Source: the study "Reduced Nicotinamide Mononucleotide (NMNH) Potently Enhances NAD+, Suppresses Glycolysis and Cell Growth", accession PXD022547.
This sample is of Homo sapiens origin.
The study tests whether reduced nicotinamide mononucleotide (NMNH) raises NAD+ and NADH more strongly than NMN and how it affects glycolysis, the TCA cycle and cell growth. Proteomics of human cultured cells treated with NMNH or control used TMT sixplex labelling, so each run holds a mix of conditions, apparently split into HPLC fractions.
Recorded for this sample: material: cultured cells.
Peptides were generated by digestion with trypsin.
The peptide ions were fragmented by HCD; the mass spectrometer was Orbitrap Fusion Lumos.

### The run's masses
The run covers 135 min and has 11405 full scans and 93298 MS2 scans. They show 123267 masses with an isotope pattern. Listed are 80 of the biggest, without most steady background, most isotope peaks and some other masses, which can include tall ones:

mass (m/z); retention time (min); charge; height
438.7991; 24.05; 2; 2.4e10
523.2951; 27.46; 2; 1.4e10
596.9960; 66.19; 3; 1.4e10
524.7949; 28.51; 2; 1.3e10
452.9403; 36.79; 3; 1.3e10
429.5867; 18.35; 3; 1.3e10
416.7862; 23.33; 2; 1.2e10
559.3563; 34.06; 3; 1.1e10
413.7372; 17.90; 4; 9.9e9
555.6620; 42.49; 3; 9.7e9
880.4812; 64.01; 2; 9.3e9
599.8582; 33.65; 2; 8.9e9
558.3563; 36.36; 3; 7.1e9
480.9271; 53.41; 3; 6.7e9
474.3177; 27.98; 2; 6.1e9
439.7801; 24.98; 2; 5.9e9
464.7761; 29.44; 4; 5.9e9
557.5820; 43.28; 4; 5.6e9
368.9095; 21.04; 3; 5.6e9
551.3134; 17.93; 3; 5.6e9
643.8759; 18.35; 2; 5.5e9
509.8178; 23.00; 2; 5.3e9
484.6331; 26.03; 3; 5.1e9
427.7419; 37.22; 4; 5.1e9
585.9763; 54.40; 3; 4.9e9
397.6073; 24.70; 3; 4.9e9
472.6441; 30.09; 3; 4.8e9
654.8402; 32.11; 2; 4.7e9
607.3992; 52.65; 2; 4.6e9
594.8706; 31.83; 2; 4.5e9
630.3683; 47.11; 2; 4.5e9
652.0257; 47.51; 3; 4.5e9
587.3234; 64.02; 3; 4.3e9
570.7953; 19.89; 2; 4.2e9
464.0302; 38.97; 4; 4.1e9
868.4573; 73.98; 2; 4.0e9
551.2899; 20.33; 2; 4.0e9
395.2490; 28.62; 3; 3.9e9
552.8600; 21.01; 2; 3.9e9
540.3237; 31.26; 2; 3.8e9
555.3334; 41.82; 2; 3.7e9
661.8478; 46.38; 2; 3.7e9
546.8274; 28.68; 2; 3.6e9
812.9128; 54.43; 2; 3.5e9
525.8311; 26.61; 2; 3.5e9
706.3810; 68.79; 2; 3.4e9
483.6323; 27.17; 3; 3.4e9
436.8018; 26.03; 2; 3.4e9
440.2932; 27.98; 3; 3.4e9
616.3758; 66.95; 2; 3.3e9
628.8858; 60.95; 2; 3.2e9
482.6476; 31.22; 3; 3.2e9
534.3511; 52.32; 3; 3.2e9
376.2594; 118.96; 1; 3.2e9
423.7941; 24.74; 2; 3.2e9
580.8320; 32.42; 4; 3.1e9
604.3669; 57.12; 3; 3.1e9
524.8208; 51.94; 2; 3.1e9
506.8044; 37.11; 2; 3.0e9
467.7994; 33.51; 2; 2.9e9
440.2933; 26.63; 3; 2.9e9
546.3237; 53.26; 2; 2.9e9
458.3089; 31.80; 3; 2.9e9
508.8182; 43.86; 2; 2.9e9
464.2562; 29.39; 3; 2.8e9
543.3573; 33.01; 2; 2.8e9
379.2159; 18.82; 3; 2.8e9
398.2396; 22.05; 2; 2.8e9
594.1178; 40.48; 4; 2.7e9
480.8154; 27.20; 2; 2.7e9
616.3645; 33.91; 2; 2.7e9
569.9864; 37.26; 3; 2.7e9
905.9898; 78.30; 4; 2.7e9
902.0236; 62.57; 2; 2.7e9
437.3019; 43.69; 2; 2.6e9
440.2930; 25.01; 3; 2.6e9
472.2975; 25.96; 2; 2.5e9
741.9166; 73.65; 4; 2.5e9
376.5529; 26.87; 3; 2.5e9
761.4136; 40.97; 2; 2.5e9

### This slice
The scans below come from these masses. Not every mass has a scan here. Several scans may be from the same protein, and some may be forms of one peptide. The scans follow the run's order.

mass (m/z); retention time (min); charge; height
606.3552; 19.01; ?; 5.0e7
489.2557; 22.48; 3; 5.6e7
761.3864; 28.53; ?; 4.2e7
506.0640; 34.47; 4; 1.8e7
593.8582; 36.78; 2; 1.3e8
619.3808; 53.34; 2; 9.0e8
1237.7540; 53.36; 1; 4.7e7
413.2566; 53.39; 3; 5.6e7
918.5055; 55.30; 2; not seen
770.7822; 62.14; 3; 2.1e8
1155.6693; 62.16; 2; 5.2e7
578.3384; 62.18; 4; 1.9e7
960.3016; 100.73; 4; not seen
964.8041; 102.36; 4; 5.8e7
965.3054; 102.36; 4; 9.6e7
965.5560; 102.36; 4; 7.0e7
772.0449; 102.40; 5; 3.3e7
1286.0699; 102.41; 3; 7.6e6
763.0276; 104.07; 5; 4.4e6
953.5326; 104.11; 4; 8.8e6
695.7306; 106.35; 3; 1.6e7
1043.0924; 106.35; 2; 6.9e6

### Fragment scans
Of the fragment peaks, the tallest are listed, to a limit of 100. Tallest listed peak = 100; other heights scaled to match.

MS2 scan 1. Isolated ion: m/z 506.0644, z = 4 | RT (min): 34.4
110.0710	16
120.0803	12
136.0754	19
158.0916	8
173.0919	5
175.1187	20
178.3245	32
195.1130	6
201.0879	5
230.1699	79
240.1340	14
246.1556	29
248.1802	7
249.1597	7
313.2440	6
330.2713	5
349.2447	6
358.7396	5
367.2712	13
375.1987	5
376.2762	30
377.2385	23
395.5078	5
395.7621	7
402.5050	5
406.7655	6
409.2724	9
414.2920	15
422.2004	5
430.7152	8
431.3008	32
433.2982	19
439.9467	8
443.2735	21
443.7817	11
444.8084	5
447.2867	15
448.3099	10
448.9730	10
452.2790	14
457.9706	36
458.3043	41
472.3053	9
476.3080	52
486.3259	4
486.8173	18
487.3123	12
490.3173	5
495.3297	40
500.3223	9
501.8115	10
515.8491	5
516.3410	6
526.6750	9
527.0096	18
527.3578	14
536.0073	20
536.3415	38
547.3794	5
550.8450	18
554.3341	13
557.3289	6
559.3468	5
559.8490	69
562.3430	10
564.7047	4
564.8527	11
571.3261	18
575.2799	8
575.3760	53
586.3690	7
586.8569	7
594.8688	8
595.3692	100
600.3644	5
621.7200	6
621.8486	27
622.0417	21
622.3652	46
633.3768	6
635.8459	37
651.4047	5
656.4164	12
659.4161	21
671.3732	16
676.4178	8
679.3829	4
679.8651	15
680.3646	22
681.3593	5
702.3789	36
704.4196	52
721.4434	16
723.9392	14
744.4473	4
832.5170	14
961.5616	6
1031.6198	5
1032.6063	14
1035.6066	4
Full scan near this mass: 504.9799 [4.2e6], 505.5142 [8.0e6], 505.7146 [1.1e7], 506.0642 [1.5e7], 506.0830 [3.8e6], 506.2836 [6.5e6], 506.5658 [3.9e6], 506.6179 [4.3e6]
Proposed peptide: FVVEK[TMT6plex]AEQQK[TMT6plex]K[TMT6plex]
Reliability: very high
Explained peaks:
595.3692  y6^2+
230.1699  whole tag
559.8490  y5^2+
495.3297  y4^2+
431.3008  y3^2+
376.2762  y1
443.2735  b6-18^2+
550.8450  y5-18^2+
486.8173  y4-17^2+
832.5170  b5
452.2790  b6^2+
367.2712  y2^2+
120.0803  imm(F)
501.8115  precursor-17^4+
586.8569  y6-17^2+
586.3690  y6-18^2+
559.3468  y8^3+

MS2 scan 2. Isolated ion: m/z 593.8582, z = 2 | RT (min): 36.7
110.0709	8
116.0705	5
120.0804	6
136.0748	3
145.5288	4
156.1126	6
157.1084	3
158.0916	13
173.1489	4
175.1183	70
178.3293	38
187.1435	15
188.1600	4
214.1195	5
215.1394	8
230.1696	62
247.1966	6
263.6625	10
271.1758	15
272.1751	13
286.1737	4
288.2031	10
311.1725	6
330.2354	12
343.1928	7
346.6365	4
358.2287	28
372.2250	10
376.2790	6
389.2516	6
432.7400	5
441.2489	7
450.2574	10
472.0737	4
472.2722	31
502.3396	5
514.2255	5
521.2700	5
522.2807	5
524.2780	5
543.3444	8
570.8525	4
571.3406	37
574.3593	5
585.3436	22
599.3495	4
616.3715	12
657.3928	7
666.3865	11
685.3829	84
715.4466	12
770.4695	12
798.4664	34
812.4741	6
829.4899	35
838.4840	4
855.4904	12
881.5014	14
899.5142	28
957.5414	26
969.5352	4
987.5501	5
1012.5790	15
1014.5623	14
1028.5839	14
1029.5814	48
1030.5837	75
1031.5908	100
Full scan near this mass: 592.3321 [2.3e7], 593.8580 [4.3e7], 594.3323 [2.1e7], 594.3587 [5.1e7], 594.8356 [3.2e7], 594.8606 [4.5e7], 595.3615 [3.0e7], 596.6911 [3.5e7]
Proposed peptide: [TMT6plex]-QNVNITLR
Reliability: very high
Explained peaks:
685.3829  b4
175.1183  y1
230.1696  whole tag
571.3406  b3
829.4899  y7
798.4664  b5
472.2722  b2
358.2287  b1
899.5142  b6
585.3436  precursor-17^2+
271.1758  y2-17
187.1435  internal IT-28
881.5014  b6-18
158.0916  y1-17
616.3715  y5
330.2354  a1
770.4695  a5
715.4466  y6
372.2250  y3-17
288.2031  y2
215.1394  internal IT
543.3444  a3
657.3928  a4
441.2489  internal NVNI
389.2516  y3
502.3396  y4
214.1195  internal NV
599.3495  y5-17
157.1084  y1-18

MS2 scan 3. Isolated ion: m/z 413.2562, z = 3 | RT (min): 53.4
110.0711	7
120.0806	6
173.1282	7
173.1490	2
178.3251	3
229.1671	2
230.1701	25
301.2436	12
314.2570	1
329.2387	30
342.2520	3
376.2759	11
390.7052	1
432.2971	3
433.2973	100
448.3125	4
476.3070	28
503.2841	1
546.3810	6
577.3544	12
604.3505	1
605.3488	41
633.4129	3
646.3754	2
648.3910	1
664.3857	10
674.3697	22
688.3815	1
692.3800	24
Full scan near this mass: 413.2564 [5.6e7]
Proposed peptide: [TMT6plex]-VFESIGK[TMT6plex]
Reliability: very high
Explained peaks:
433.2973  y2
605.3488  b3
329.2387  b1
476.3070  b2
230.1701  whole tag
692.3800  b4
674.3697  b4-18
301.2436  a1
577.3544  a3
376.2759  y1
664.3857  a4
546.3810  y3
120.0806  imm(F)
448.3125  a2
633.4129  y4

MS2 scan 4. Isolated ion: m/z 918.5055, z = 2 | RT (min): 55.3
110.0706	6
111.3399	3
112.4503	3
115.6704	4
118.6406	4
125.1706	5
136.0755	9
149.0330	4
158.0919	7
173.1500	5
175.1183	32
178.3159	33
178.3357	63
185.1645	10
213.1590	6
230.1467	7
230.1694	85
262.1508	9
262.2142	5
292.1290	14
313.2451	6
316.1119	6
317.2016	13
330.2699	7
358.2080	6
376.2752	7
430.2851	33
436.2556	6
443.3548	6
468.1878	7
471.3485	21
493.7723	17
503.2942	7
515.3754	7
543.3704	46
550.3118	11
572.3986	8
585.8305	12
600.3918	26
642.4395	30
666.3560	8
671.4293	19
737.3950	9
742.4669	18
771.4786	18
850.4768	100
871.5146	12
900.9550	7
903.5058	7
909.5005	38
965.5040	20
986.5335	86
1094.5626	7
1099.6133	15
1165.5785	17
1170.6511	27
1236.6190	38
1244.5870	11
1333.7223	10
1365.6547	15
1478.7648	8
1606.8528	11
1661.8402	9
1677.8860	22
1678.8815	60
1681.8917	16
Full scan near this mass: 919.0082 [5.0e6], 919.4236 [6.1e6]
Proposed peptide: K[TMT6plex]LEAAEDIAYQLSR
Reliability: high
Other contenders: [TMT6plex]-KLEAAEDIAYQLSR (very low)
Explained peaks, assuming the first:
850.4768  y7
986.5335  b7
230.1694  whole tag
909.5005  precursor-18^2+
1236.6190  y11
175.1183  y1
1170.6511  b9
600.3918  b3
471.3485  b2
965.5040  y8
671.4293  b4
742.4669  b5
493.7723  b7^2+
1165.5785  y10
1099.6133  b8
1365.6547  y12
292.1290  internal YQ
871.5146  b6
585.8305  b9^2+
550.3118  b8^2+
1333.7223  b10
737.3950  y6
262.1508  y2
136.0755  imm(Y)
666.3560  y5
572.3986  a3
1478.7648  y13
503.2942  y4
1094.5626  y9
158.0919  y1-17
330.2699  a1
358.2080  y3-17
443.3548  a2
316.1119  internal AED

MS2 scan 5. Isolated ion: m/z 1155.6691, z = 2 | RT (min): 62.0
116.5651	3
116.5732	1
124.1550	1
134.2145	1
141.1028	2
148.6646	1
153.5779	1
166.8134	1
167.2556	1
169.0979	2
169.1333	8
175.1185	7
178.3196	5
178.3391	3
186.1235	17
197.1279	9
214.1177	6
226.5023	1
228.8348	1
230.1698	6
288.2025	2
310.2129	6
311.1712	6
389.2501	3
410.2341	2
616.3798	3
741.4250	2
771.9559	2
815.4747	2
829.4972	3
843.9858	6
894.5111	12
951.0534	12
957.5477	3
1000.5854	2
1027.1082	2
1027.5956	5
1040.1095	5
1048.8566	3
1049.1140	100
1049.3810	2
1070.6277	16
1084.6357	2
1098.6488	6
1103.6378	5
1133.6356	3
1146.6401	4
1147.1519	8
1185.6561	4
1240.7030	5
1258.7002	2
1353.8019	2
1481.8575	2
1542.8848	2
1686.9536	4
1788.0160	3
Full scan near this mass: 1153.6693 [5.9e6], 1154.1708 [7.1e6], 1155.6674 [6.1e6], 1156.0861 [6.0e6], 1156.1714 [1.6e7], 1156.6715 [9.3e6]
Compared with scan 2, this peptide measures about 1123.62 Da heavier. Shared peaks include scan 2's y1, y2, y3, y5 and y7. Shifted by that mass: that scan's b1 to 1481.8575 (b12 here).
Proposed peptide: NVPVITGSK[TMT6plex]DLQNVNITLR
Reliability: very high
Explained peaks:
1049.1140  y17^2+
186.1235  a2
1070.6277  y9
951.0534  y15^2+
894.5111  y14^2+
197.1279  internal VP
1147.1519  precursor-17^2+
169.1333  internal VP-28
175.1185  y1
310.2129  internal PVI
214.1177  b2
1098.6488  y18^2+
230.1698  whole tag
311.1712  b3
843.9858  y13^2+
1040.1095  y17-18^2+
1240.7030  b10
1185.6561  y10
1686.9536  y13
616.3798  y5
957.5477  y8
829.4972  y7
389.2501  y3
1788.0160  y14
815.4747  y12^2+
1000.5854  y16^2+
288.2025  y2
1481.8575  b12
410.2341  b4
1353.8019  b11
741.4250  b12^2+
771.9559  y11^2+

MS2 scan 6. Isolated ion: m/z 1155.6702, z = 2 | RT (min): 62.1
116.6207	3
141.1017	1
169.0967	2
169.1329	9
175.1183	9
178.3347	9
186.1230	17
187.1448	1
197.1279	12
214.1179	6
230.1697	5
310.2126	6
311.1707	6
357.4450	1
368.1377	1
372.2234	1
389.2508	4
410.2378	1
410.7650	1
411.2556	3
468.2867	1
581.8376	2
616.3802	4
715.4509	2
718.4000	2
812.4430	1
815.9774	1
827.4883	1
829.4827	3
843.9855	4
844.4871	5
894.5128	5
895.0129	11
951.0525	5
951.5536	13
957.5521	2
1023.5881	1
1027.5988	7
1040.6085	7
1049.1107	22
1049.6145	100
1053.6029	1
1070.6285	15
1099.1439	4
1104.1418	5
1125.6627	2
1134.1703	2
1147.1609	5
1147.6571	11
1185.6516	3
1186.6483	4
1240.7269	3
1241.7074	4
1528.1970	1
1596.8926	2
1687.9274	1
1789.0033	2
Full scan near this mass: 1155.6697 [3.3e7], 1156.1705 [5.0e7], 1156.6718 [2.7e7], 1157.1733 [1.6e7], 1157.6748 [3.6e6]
The same precursor as scan 5 and at about the same time. The peaks in common include scan 5's y7, y8, y9, y10, y13^2+, y14^2+, y15^2+ and y17^2+.
Proposed peptide: NVPVITGSK[TMT6plex]DLQNVNITLR
Reliability: very high
Explained peaks:
1049.1107  y17^2+
186.1230  a2
1070.6285  y9
1147.6571  precursor-17^2+ M+1
175.1183  y1
1040.6085  y17-17^2+
310.2126  internal PVI
311.1707  b3
214.1179  b2
230.1697  whole tag
951.0525  y15^2+
1147.1609  precursor-17^2+
844.4871  y13^2+ M+1
894.5128  y14^2+
616.3802  y5
1186.6483  y10 M+1
843.9855  y13^2+
389.2508  y3
1185.6516  y10
829.4827  y7
411.2556  internal PVIT
1240.7269  b10
1125.6627  b9
957.5521  y8
715.4509  y6
1053.6029  y9-17
410.2378  b4
372.2234  y3-17

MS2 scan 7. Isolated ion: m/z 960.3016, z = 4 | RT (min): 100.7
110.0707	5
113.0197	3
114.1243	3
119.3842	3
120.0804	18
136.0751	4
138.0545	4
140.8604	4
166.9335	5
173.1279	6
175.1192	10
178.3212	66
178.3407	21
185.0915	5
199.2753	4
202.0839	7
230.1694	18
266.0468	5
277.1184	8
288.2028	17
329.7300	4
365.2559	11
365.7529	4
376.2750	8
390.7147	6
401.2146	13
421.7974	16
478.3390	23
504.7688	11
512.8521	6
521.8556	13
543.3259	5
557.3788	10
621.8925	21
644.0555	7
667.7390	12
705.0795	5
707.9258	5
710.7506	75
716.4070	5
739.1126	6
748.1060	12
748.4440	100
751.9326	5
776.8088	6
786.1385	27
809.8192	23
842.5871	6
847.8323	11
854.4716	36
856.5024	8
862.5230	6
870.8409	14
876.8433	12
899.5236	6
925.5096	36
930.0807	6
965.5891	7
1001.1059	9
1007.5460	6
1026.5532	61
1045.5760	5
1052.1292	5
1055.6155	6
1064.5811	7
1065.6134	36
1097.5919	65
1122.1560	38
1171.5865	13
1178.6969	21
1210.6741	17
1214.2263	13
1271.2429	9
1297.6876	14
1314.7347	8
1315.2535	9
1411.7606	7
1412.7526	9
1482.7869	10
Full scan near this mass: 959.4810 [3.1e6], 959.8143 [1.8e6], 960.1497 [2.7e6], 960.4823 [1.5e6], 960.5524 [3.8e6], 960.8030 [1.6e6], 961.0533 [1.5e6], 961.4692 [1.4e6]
Proposed peptide: [TMT6plex]-K[TMT6plex]AAIISAEGDSK[TMT6plex]AAELIANSLATAGD[Dehydrated]GLIELR
Reliability: moderate
Other contenders: [TMT6plex]-K[TMT6plex]AAIISAEGDSK[TMT6plex]AAELIANSLATAGDGLIE[Dehydrated]LR (very low)
Explained peaks, assuming the first:
748.4440  b16^3+
710.7506  b15^3+
1097.5919  y11
1026.5532  y10
1122.1560  b16^2+
854.4716  y8
925.5096  y9
1065.6134  b15^2+
786.1385  b17^3+
809.8192  b18^3+
478.3390  b5^2+
1178.6969  b17^2+
621.8925  b8^2+
230.1694  whole tag
288.2028  y2
1210.6741  y12
421.7974  b4^2+
1214.2263  b18^2+
521.8556  b6^2+
876.8433  b20^3+
667.7390  b14^3+
365.2559  b3^2+
847.8323  b19^3+
557.3788  b7^2+
1482.7869  y15
175.1192  y1
1412.7526  y14 M+1
1271.2429  b19^2+
1001.1059  b14^2+
1411.7606  y14
202.0839  internal NS
965.5891  b13^2+
644.0555  b13^3+
842.5871  b4
390.7147  y7-17^2+
512.8521  b6-18^2+
707.9258  b10^2+

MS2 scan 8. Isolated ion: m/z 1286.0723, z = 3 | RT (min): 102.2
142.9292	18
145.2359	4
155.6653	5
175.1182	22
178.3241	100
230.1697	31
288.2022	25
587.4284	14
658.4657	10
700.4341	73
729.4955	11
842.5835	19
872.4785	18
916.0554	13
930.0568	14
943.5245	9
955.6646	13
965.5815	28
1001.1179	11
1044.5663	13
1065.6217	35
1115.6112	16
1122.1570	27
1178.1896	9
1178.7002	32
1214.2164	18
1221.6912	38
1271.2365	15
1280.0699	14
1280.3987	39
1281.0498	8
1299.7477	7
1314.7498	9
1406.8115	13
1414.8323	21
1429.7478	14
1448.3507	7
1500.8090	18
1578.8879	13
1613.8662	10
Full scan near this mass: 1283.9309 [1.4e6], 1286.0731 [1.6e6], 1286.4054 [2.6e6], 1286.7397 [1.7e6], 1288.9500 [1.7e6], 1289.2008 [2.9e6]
Proposed peptide: [TMT6plex]-K[TMT6plex]AAIISAEGDSK[TMT6plex]AAELIANSLATAGDGLIELR
Reliability: very high
Explained peaks:
700.4341  y6
1280.3987  precursor-17^3+
1221.6912  y22^2+
1065.6217  b15^2+
1178.7002  b17^2+
230.1697  whole tag
965.5815  b13^2+
1122.1570  b16^2+
288.2022  y2
175.1182  y1
1414.8323  b10
842.5835  b4
1214.2164  b18^2+
1500.8090  y15
872.4785  y8
1115.6112  y11
1271.2365  b19^2+
1429.7478  y14
930.0568  b12^2+
1280.0699  precursor-18^3+
587.4284  b1
1578.8879  b26^2+
1044.5663  y10
955.6646  b5
1406.8115  b22^2+
729.4955  b3
1001.1179  b14^2+
1613.8662  y16
658.4657  b2
1314.7498  b20^2+
943.5245  y9
1178.1896  y21^2+
1448.3507  b23-18^2+

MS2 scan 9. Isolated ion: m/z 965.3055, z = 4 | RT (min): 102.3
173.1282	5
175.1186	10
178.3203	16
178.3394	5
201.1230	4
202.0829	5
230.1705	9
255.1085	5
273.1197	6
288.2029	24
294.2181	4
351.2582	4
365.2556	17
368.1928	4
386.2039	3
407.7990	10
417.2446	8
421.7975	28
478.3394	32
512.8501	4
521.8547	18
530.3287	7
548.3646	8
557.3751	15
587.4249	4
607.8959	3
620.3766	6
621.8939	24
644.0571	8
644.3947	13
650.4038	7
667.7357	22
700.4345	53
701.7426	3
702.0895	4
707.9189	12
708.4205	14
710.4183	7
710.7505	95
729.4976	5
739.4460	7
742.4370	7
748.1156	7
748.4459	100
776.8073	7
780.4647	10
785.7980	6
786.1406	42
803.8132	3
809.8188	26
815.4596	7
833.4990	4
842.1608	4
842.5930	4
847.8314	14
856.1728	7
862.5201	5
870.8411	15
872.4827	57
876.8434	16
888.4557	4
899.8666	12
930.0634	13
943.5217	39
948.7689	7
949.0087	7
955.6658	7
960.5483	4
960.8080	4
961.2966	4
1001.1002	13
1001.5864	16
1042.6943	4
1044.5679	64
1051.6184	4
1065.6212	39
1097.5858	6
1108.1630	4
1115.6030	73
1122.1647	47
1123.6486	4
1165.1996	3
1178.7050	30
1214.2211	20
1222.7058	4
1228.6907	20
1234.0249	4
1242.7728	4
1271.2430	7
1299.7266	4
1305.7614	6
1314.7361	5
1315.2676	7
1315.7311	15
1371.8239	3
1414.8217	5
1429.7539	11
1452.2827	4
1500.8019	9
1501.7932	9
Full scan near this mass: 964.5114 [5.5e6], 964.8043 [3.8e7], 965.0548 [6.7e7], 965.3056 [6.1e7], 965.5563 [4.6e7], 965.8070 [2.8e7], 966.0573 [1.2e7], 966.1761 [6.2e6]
Proposed peptide: [TMT6plex]-K[TMT6plex]AAIISAEGDSK[TMT6plex]AAELIANSLATAGDGLIELR at M+2
Reliability: very high
Explained peaks:
748.4459  b16^3+
710.7505  b15^3+
1115.6030  y11
1044.5679  y10
872.4827  y8
700.4345  y6
1122.1647  b16^2+
786.1406  b17^3+
1065.6212  b15^2+
943.5217  y9
478.3394  b5^2+
1178.7050  b17^2+
421.7975  b4^2+
809.8188  b18^3+
288.2029  y2
621.8939  b8^2+
667.7357  b14^3+
1228.6907  y12
1214.2211  b18^2+
521.8547  b6^2+
365.2556  b3^2+
876.8434  b20^3+
557.3751  b7^2+
1315.7311  y13
847.8314  b19^3+
708.4205  b10^2+ M+1
930.0634  b12^2+
1001.1002  b14^2+
644.3947  b13^3+ M+1
707.9189  b10^2+
1429.7539  y14
175.1186  y1
230.1705  whole tag
1501.7932  y15 M+1
1500.8019  y15
644.0571  b13^3+
548.3646  b7-18^2+
417.2446  y3
1271.2430  b19^2+
815.4596  y7
650.4038  b9^2+
530.3287  y4
742.4370  b11-18^2+
955.6658  b5
1097.5858  y11-18
1305.7614  b20-18^2+
273.1197  internal ANS
620.3766  b12^3+
1414.8217  b10
729.4976  b3
255.1085  internal ANS-18
202.0829  internal NS
173.1282  internal IS-28
842.5930  b4
587.4249  b1
1242.7728  b8
960.5483  precursor-17^4+
201.1230  internal IS
512.8501  b6-18^2+
1042.6943  b6
294.2181  b1^2+
386.2039  internal IANS

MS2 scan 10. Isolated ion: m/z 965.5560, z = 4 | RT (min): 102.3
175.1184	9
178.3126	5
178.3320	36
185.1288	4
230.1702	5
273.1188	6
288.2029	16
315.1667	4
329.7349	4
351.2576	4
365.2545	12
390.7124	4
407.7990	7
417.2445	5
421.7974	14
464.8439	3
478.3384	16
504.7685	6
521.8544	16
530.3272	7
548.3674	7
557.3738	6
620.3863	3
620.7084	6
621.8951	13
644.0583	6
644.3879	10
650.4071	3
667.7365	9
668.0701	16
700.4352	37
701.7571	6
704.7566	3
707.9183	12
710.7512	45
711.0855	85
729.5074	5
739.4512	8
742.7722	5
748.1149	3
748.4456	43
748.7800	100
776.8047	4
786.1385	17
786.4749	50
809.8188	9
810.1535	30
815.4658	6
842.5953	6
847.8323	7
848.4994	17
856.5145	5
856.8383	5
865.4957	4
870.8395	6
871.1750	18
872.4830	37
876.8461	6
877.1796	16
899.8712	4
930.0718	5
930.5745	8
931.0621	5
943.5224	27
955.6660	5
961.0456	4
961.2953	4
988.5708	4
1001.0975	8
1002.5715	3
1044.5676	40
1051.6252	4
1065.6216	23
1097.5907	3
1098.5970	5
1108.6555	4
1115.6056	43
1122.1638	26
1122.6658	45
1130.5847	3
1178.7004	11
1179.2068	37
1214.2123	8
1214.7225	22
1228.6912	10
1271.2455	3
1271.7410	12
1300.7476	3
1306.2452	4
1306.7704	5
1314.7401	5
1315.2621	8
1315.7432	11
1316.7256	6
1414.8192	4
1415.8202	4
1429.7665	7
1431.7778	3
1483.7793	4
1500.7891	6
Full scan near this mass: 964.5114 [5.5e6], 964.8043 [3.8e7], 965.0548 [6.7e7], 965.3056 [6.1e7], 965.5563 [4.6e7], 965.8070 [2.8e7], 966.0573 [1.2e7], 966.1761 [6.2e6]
Proposed peptide: [TMT6plex]-K[TMT6plex]AAIISAEGDSK[TMT6plex]AAELIANSLATAGDGLIELR at M+3
Reliability: very high
Explained peaks:
748.7800  b16^3+ M+1
711.0855  b15^3+ M+1
786.4749  b17^3+ M+1
1122.6658  b16^2+ M+1
710.7512  b15^3+
748.4456  b16^3+
1115.6056  y11
1044.5676  y10
872.4830  y8
1179.2068  b17^2+ M+1
700.4352  y6
810.1535  b18^3+ M+1
943.5224  y9
1122.1638  b16^2+
1065.6216  b15^2+
1214.7225  b18^2+ M+1
786.1385  b17^3+
478.3384  b5^2+
877.1796  b20^3+ M+1
288.2029  y2
668.0701  b14^3+ M+1
521.8544  b6^2+
421.7974  b4^2+
621.8951  b8^2+
707.9183  b10^2+
1271.7410  b19^2+ M+1
365.2545  b3^2+
1178.7004  b17^2+
644.3879  b13^3+ M+1
1228.6912  y12
809.8188  b18^3+
667.7365  b14^3+
175.1184  y1
1001.0975  b14^2+
1214.2123  b18^2+
930.5745  b12^2+ M+1
548.3674  b7-18^2+
1429.7665  y14
530.3272  y4
847.8323  b19^3+
644.0583  b13^3+
557.3738  b7^2+
815.4658  y7
842.5953  b4
876.8461  b20^3+
273.1188  internal ANS
1500.7891  y15
930.0718  b12^2+
230.1702  whole tag
729.5074  b3
1098.5970  y11-18 M+1
955.6660  b5
417.2445  y3
1306.2452  b20-17^2+
329.7349  b2^2+
1415.8202  b10 M+1
315.1667  internal NSL
1414.8192  b10
185.1288  internal AI
1483.7793  y15-17
1271.2455  b19^2+
650.4071  b9^2+
1097.5907  y11-18
620.3863  b12^3+

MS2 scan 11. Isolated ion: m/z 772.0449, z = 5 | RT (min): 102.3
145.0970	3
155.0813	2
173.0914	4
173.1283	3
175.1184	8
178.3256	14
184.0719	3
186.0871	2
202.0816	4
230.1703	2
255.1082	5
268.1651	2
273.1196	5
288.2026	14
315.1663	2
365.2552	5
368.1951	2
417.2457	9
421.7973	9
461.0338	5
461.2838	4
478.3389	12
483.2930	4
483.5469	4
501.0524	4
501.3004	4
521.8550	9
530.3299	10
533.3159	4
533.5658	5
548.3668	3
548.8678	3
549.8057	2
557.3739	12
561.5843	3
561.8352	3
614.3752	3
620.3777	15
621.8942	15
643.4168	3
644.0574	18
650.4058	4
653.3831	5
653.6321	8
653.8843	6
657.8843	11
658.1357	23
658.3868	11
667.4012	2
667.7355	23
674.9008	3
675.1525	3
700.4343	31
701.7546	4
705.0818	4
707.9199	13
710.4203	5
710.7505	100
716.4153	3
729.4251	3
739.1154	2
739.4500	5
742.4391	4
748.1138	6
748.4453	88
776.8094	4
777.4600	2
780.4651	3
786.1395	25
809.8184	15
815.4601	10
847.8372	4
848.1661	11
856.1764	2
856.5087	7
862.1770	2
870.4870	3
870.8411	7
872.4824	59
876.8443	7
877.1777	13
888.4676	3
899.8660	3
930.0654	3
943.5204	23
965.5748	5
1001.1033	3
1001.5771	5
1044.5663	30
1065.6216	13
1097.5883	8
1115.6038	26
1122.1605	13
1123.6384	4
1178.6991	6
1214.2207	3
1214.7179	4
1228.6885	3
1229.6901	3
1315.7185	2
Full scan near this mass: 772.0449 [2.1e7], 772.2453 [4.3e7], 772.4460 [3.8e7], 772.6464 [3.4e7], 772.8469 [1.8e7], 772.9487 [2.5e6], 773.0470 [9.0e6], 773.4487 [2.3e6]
Same neutral mass as scan 8, at another charge and at about the same time. The peaks in common include scan 8's b18^2+, y1, y2, y6, y8, y9, y10 and y11.
Proposed peptide: [TMT6plex]-K[TMT6plex]AAIISAEGDSK[TMT6plex]AAELIANSLATAGDGLIELR
Reliability: very high
Explained peaks:
710.7505  b15^3+
748.4453  b16^3+
872.4824  y8
700.4343  y6
1044.5663  y10
1115.6038  y11
786.1395  b17^3+
943.5204  y9
667.7355  b14^3+
644.0574  b13^3+
809.8184  b18^3+
621.8942  b8^2+
620.3777  b12^3+
288.2026  y2
707.9199  b10^2+
877.1777  b20^3+ M+1
1065.6216  b15^2+
1122.1605  b16^2+
478.3389  b5^2+
557.3739  b7^2+
848.1661  b19^3+ M+1
815.4601  y7
530.3299  y4
521.8550  b6^2+
417.2457  y3
421.7973  b4^2+
1097.5883  y11-18
175.1184  y1
876.8443  b20^3+
1178.6991  b17^2+
255.1082  internal ANS-18
365.2552  b3^2+
273.1196  internal ANS
965.5748  b13^2+
1214.7179  b18^2+ M+1
202.0816  internal NS
847.8372  b19^3+
173.0914  internal AT
650.4058  b9^2+
184.0719  internal NS-18
1229.6901  y12 M+1
145.0970  internal AT-28
643.4168  y5
1001.1033  b14^2+
1214.2207  b18^2+
548.8678  b7-18^2+ M+1
930.0654  b12^2+
1228.6885  y12
548.3668  b7-18^2+
1315.7185  y13
155.0813  internal AT-18
230.1703  whole tag
315.1663  internal NSL
186.0871  internal AN

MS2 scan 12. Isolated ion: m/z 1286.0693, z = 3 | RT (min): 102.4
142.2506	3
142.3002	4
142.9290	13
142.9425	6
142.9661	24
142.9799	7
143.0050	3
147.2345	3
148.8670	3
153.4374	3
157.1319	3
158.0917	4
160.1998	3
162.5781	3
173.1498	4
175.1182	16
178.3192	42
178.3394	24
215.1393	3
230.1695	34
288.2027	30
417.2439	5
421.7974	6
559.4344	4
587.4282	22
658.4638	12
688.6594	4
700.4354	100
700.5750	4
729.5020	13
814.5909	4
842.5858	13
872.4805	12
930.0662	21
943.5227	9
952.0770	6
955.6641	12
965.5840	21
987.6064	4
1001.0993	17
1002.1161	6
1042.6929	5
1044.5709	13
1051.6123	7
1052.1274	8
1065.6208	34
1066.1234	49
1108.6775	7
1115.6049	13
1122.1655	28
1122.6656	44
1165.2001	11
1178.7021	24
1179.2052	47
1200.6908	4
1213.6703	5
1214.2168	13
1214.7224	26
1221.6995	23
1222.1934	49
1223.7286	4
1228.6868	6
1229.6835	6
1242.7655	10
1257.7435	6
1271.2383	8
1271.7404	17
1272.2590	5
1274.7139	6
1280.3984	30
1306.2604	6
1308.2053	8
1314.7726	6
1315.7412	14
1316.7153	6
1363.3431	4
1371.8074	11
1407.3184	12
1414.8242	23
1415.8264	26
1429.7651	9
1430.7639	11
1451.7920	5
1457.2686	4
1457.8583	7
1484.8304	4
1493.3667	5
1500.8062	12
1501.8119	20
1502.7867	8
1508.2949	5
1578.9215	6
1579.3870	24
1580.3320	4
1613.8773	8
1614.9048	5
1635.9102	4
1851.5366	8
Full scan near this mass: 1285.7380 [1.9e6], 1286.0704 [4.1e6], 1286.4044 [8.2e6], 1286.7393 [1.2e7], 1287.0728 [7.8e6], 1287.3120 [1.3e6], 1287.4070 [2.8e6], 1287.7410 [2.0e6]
Same neutral mass as scan 11, at another charge and at about the same time. Shared peaks include that scan's y3, y6, y8, y9, y10, y11, y12 and y13.
Proposed peptide: [TMT6plex]-K[TMT6plex]AAIISAEGDSK[TMT6plex]AAELIANSLATAGDGLIELR
Reliability: very high
Explained peaks:
700.4354  y6
1222.1934  y22^2+ M+1
1066.1234  b15^2+ M+1
1179.2052  b17^2+ M+1
1122.6656  b16^2+ M+1
1065.6208  b15^2+
230.1695  whole tag
288.2027  y2
1280.3984  precursor-17^3+
1122.1655  b16^2+
1214.7224  b18^2+ M+1
1415.8264  b10 M+1
1178.7021  b17^2+
1414.8242  b10
1221.6995  y22^2+
587.4282  b1
965.5840  b13^2+
930.0662  b12^2+
1501.8119  y15 M+1
1271.7404  b19^2+ M+1
1001.0993  b14^2+
175.1182  y1
1315.7412  y13
729.5020  b3
1214.2168  b18^2+
1044.5709  y10
1115.6049  y11
842.5858  b4
872.4805  y8
1500.8062  y15
955.6641  b5
658.4638  b2
1430.7639  y14 M+1
1242.7655  b8
1429.7651  y14
943.5227  y9
1613.8773  y16
1271.2383  b19^2+
421.7974  b4^2+
1314.7726  b20^2+
1228.6868  y12
1229.6835  y12 M+1
1306.2604  b20-17^2+
417.2439  y3
1042.6929  b6
814.5909  a4
1484.8304  b11-17
559.4344  a1
158.0917  y1-17

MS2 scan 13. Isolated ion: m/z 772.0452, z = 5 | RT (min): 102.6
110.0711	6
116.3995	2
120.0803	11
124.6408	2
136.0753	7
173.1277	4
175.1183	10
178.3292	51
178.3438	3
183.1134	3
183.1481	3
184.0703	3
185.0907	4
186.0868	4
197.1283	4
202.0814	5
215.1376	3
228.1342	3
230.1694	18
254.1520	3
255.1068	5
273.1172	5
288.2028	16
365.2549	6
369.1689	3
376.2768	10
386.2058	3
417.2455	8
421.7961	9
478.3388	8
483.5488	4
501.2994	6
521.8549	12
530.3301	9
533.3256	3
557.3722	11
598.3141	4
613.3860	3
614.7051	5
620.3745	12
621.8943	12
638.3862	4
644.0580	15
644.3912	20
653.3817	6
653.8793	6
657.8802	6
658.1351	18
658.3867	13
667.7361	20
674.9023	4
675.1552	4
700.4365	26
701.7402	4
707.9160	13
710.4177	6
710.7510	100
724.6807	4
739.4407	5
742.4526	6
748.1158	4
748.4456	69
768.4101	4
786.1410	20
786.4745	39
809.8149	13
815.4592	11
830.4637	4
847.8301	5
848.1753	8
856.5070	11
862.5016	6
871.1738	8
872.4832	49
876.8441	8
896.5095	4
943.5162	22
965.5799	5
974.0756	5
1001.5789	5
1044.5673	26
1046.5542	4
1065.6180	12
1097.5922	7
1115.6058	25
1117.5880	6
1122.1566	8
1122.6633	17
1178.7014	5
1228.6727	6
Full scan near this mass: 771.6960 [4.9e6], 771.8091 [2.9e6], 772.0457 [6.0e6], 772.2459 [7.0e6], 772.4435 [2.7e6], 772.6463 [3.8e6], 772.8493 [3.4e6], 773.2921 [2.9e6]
Same precursor as scan 11 and at about the same time. Recurring here: scan 11's y3, y4, y6, y7, y8, y9, y10 and y11.
Proposed peptide: [TMT6plex]-K[TMT6plex]AAIISAEGDSK[TMT6plex]AAELIANSLATAGDGLIELR
Reliability: very high
Explained peaks:
710.7510  b15^3+
748.4456  b16^3+
872.4832  y8
786.4745  b17^3+ M+1
1044.5673  y10
700.4365  y6
1115.6058  y11
943.5162  y9
667.7361  b14^3+
644.3912  b13^3+ M+1
786.1410  b17^3+
230.1694  whole tag
1122.6633  b16^2+ M+1
288.2028  y2
644.0580  b13^3+
707.9160  b10^2+
809.8149  b18^3+
1065.6180  b15^2+
621.8943  b8^2+
620.3745  b12^3+
521.8549  b6^2+
557.3722  b7^2+
815.4592  y7
175.1183  y1
530.3301  y4
421.7961  b4^2+
478.3388  b5^2+
417.2455  y3
1122.1566  b16^2+
876.8441  b20^3+
1097.5922  y11-18
365.2549  b3^2+
965.5799  b13^2+
847.8301  b19^3+
202.0814  internal NS
255.1068  internal ANS-18
1178.7014  b17^2+
273.1172  internal ANS
186.0868  internal AN
613.3860  b8-17^2+
386.2058  internal IANS
184.0703  internal NS-18

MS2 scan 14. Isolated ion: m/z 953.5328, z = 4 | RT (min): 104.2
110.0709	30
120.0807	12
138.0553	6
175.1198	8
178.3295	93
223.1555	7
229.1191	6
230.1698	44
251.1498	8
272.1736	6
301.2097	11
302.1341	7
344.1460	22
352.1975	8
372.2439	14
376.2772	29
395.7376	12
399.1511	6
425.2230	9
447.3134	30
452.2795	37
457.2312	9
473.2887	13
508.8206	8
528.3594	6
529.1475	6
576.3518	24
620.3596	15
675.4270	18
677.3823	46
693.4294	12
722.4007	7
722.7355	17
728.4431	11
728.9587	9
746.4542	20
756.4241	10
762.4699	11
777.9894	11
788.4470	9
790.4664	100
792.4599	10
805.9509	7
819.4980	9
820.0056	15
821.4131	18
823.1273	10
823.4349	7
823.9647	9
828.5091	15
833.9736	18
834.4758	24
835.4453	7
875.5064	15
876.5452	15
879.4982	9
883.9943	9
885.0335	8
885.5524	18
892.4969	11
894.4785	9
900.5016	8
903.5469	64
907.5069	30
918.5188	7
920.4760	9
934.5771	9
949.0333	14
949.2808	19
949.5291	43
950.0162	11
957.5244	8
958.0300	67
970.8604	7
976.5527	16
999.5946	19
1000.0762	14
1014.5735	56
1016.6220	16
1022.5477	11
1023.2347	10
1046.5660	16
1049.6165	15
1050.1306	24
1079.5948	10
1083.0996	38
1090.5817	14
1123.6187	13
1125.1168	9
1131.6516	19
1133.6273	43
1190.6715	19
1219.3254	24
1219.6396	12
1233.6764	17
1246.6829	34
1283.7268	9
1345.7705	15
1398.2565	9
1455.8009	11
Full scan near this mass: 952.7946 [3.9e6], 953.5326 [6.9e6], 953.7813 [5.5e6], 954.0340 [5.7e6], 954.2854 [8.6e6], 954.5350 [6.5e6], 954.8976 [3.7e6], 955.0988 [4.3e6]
Proposed peptide: [TMT6plex]-AATFGLILDDVSLTHLTFGK[TMT6plex]EFTEAVEAK[TMT6plex]
Reliability: very high
Explained peaks:
790.4664  b6
958.0300  y13^2+
903.5469  b7
1014.5735  y14^2+
677.3823  b5
230.1698  whole tag
949.5291  y13-17^2+
1133.6273  y16^2+
1083.0996  y15^2+
1246.6829  b10
447.3134  y2
110.0709  imm(H)
907.5069  y12^2+
376.2772  y1
834.4758  y11^2+ M+1
576.3518  y3
344.1460  internal LDD
746.4542  y5
949.2808  precursor-17^4+
1131.6516  b9
885.5524  b7-18
833.9736  y11^2+
675.4270  y4
722.7355  y15^3+ M+1
1233.6764  y18^2+
1016.6220  b8
976.5527  y7
875.5064  y6
1345.7705  b11
620.3596  b4
949.0333  b16^2+
372.2439  b2
473.2887  b3
1123.6187  y8
120.0807  imm(F)
728.4431  y5-18
1022.5477  b24^3+
892.4969  b15^2+
301.2097  b1
762.4699  a6
457.2312  internal ILDD
1398.2565  y21^2+
1125.1168  y16-17^2+
251.1498  internal HL
352.1975  internal LTH
722.4007  y15^3+
223.1555  internal HL-28
302.1341  internal DVS
229.1191  internal LD

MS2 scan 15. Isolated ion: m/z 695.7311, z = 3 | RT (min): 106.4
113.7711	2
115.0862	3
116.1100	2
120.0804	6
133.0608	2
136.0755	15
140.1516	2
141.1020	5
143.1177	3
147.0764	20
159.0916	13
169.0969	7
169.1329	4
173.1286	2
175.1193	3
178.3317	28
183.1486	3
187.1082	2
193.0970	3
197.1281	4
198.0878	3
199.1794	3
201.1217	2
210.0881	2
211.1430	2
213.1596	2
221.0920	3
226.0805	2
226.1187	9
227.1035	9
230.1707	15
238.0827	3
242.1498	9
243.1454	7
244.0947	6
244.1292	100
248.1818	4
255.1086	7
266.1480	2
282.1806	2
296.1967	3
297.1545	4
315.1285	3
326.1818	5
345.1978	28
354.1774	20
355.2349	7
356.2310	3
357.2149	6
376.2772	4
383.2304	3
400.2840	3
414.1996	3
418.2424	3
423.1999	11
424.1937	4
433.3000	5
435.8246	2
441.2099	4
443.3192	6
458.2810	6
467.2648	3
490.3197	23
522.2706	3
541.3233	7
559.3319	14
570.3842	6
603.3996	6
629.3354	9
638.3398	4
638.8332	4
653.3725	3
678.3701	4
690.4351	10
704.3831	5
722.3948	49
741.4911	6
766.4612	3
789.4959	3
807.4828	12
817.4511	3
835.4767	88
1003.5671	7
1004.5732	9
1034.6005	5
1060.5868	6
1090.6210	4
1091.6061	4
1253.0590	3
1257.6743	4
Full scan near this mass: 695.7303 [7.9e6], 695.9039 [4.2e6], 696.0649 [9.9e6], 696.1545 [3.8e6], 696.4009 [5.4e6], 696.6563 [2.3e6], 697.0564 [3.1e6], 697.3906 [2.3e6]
Proposed peptide: [TMT6plex]-N[Deamidated]ITYLPAGQSVLLQLPQ
Reliability: very high
Explained peaks:
244.1292  y2
835.4767  b5
722.3948  b4
345.1978  b1
147.0764  y1
354.1774  internal PAGQ
230.1707  whole tag
136.0755  imm(Y)
559.3319  b3
807.4828  a5
226.1187  y2-18
227.1035  y2-17
242.1498  internal LQ
355.2349  internal LLQ
541.3233  b3-18
169.0969  internal PA
1003.5671  b7
357.2149  y3
458.2810  b2
1060.5868  b8
704.3831  b4-18
141.1020  internal PA-28
441.2099  internal PAGQS
1257.6743  b10-18
183.1486  internal LP-28
467.2648  y4-18
213.1596  internal VL
282.1806  internal LPA
187.1082  internal SV
211.1430  internal LP

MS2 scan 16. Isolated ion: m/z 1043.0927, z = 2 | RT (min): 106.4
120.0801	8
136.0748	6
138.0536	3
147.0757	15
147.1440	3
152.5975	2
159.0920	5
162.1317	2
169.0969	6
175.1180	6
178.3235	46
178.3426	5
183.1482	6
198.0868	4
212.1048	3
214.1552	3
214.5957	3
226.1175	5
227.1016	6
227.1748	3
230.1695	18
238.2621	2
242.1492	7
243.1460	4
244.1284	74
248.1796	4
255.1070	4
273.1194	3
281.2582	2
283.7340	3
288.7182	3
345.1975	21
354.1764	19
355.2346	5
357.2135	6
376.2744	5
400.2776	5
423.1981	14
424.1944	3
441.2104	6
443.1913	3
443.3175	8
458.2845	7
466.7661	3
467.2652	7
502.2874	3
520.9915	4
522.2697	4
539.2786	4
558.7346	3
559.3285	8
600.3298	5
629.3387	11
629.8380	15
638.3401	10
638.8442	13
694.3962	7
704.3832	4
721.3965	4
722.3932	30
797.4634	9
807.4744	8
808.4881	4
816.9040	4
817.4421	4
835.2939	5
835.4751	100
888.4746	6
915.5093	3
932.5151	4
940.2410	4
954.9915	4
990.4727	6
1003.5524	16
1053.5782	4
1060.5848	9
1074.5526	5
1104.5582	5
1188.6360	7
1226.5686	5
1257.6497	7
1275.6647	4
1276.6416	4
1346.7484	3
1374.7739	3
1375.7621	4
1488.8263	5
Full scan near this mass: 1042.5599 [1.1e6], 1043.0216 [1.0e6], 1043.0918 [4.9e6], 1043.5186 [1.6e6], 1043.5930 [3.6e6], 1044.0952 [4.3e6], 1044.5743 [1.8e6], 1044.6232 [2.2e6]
The same neutral mass as scan 15, at another charge and at about the same time. The peaks in common include scan 15's b3, b4, b5, b7, b8, y1, y2 and y3.
Proposed peptide: [TMT6plex]-N[Deamidated]ITYLPAGQSVLLQLPQ
Reliability: very high
Explained peaks:
835.4751  b5
244.1284  y2
722.3932  b4
345.1975  b1
354.1764  internal PAGQ
230.1695  whole tag
1003.5524  b7
147.0757  y1
1060.5848  b8
807.4744  a5
559.3285  b3
1257.6497  b10-18
694.3962  a4
1188.6360  b9
242.1492  internal LQ
458.2845  b2
357.2135  y3
227.1016  y2-17
169.0969  internal PA
136.0748  imm(Y)
441.2104  internal PAGQS
226.1175  y2-18
355.2346  internal LLQ
255.1070  internal GQS-18
1275.6647  b10
932.5151  b6
704.3832  b4-18
214.1552  internal LQ-28
227.1748  internal LL
915.5093  b6-17
1346.7484  y13-17
273.1194  internal GQS

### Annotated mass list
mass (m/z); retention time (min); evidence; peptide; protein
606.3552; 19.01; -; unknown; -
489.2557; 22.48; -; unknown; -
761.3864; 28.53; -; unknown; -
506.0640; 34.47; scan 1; FVVEK[TMT6plex]AEQQK[TMT6plex]K[TMT6plex]; PHB1
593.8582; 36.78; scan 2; [TMT6plex]-QNVNITLR; PHB1
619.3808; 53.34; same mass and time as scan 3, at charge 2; [TMT6plex]-VFESIGK[TMT6plex]; PHB1
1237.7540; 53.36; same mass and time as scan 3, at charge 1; [TMT6plex]-VFESIGK[TMT6plex]; PHB1
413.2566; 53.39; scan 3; [TMT6plex]-VFESIGK[TMT6plex]; PHB1
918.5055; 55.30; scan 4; K[TMT6plex]LEAAEDIAYQLSR (site uncertain); PHB1
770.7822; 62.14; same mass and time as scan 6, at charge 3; NVPVITGSK[TMT6plex]DLQNVNITLR; PHB1
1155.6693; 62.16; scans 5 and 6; NVPVITGSK[TMT6plex]DLQNVNITLR; PHB1
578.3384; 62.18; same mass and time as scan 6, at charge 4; NVPVITGSK[TMT6plex]DLQNVNITLR; PHB1
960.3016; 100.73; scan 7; [TMT6plex]-K[TMT6plex]AAIISAEGDSK[TMT6plex]AAELIANSLATAGD[Dehydrated]GLIELR (site uncertain); PHB1
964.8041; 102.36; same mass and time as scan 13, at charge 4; [TMT6plex]-K[TMT6plex]AAIISAEGDSK[TMT6plex]AAELIANSLATAGDGLIELR; PHB1
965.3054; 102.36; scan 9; [TMT6plex]-K[TMT6plex]AAIISAEGDSK[TMT6plex]AAELIANSLATAGDGLIELR at M+2; PHB1
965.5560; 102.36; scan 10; [TMT6plex]-K[TMT6plex]AAIISAEGDSK[TMT6plex]AAELIANSLATAGDGLIELR at M+3; PHB1
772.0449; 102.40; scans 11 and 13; [TMT6plex]-K[TMT6plex]AAIISAEGDSK[TMT6plex]AAELIANSLATAGDGLIELR; PHB1
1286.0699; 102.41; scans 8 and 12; [TMT6plex]-K[TMT6plex]AAIISAEGDSK[TMT6plex]AAELIANSLATAGDGLIELR; PHB1
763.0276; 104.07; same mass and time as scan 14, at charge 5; [TMT6plex]-AATFGLILDDVSLTHLTFGK[TMT6plex]EFTEAVEAK[TMT6plex]; PHB1
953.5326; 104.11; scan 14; [TMT6plex]-AATFGLILDDVSLTHLTFGK[TMT6plex]EFTEAVEAK[TMT6plex]; PHB1
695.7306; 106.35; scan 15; [TMT6plex]-N[Deamidated]ITYLPAGQSVLLQLPQ; PHB1
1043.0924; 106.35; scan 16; [TMT6plex]-N[Deamidated]ITYLPAGQSVLLQLPQ; PHB1

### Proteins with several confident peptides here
- Scans 1, 2, 3, 4, 5, 6, 7, 8, 9, 10, 11, 12, 13, 14, 15 and 16: 8 peptides of Prohibitin 1 (PHB1, P35232). These scans cover residues 5-11, 75-93, 158-186, 198-253 and 256-272 of its 272 residues.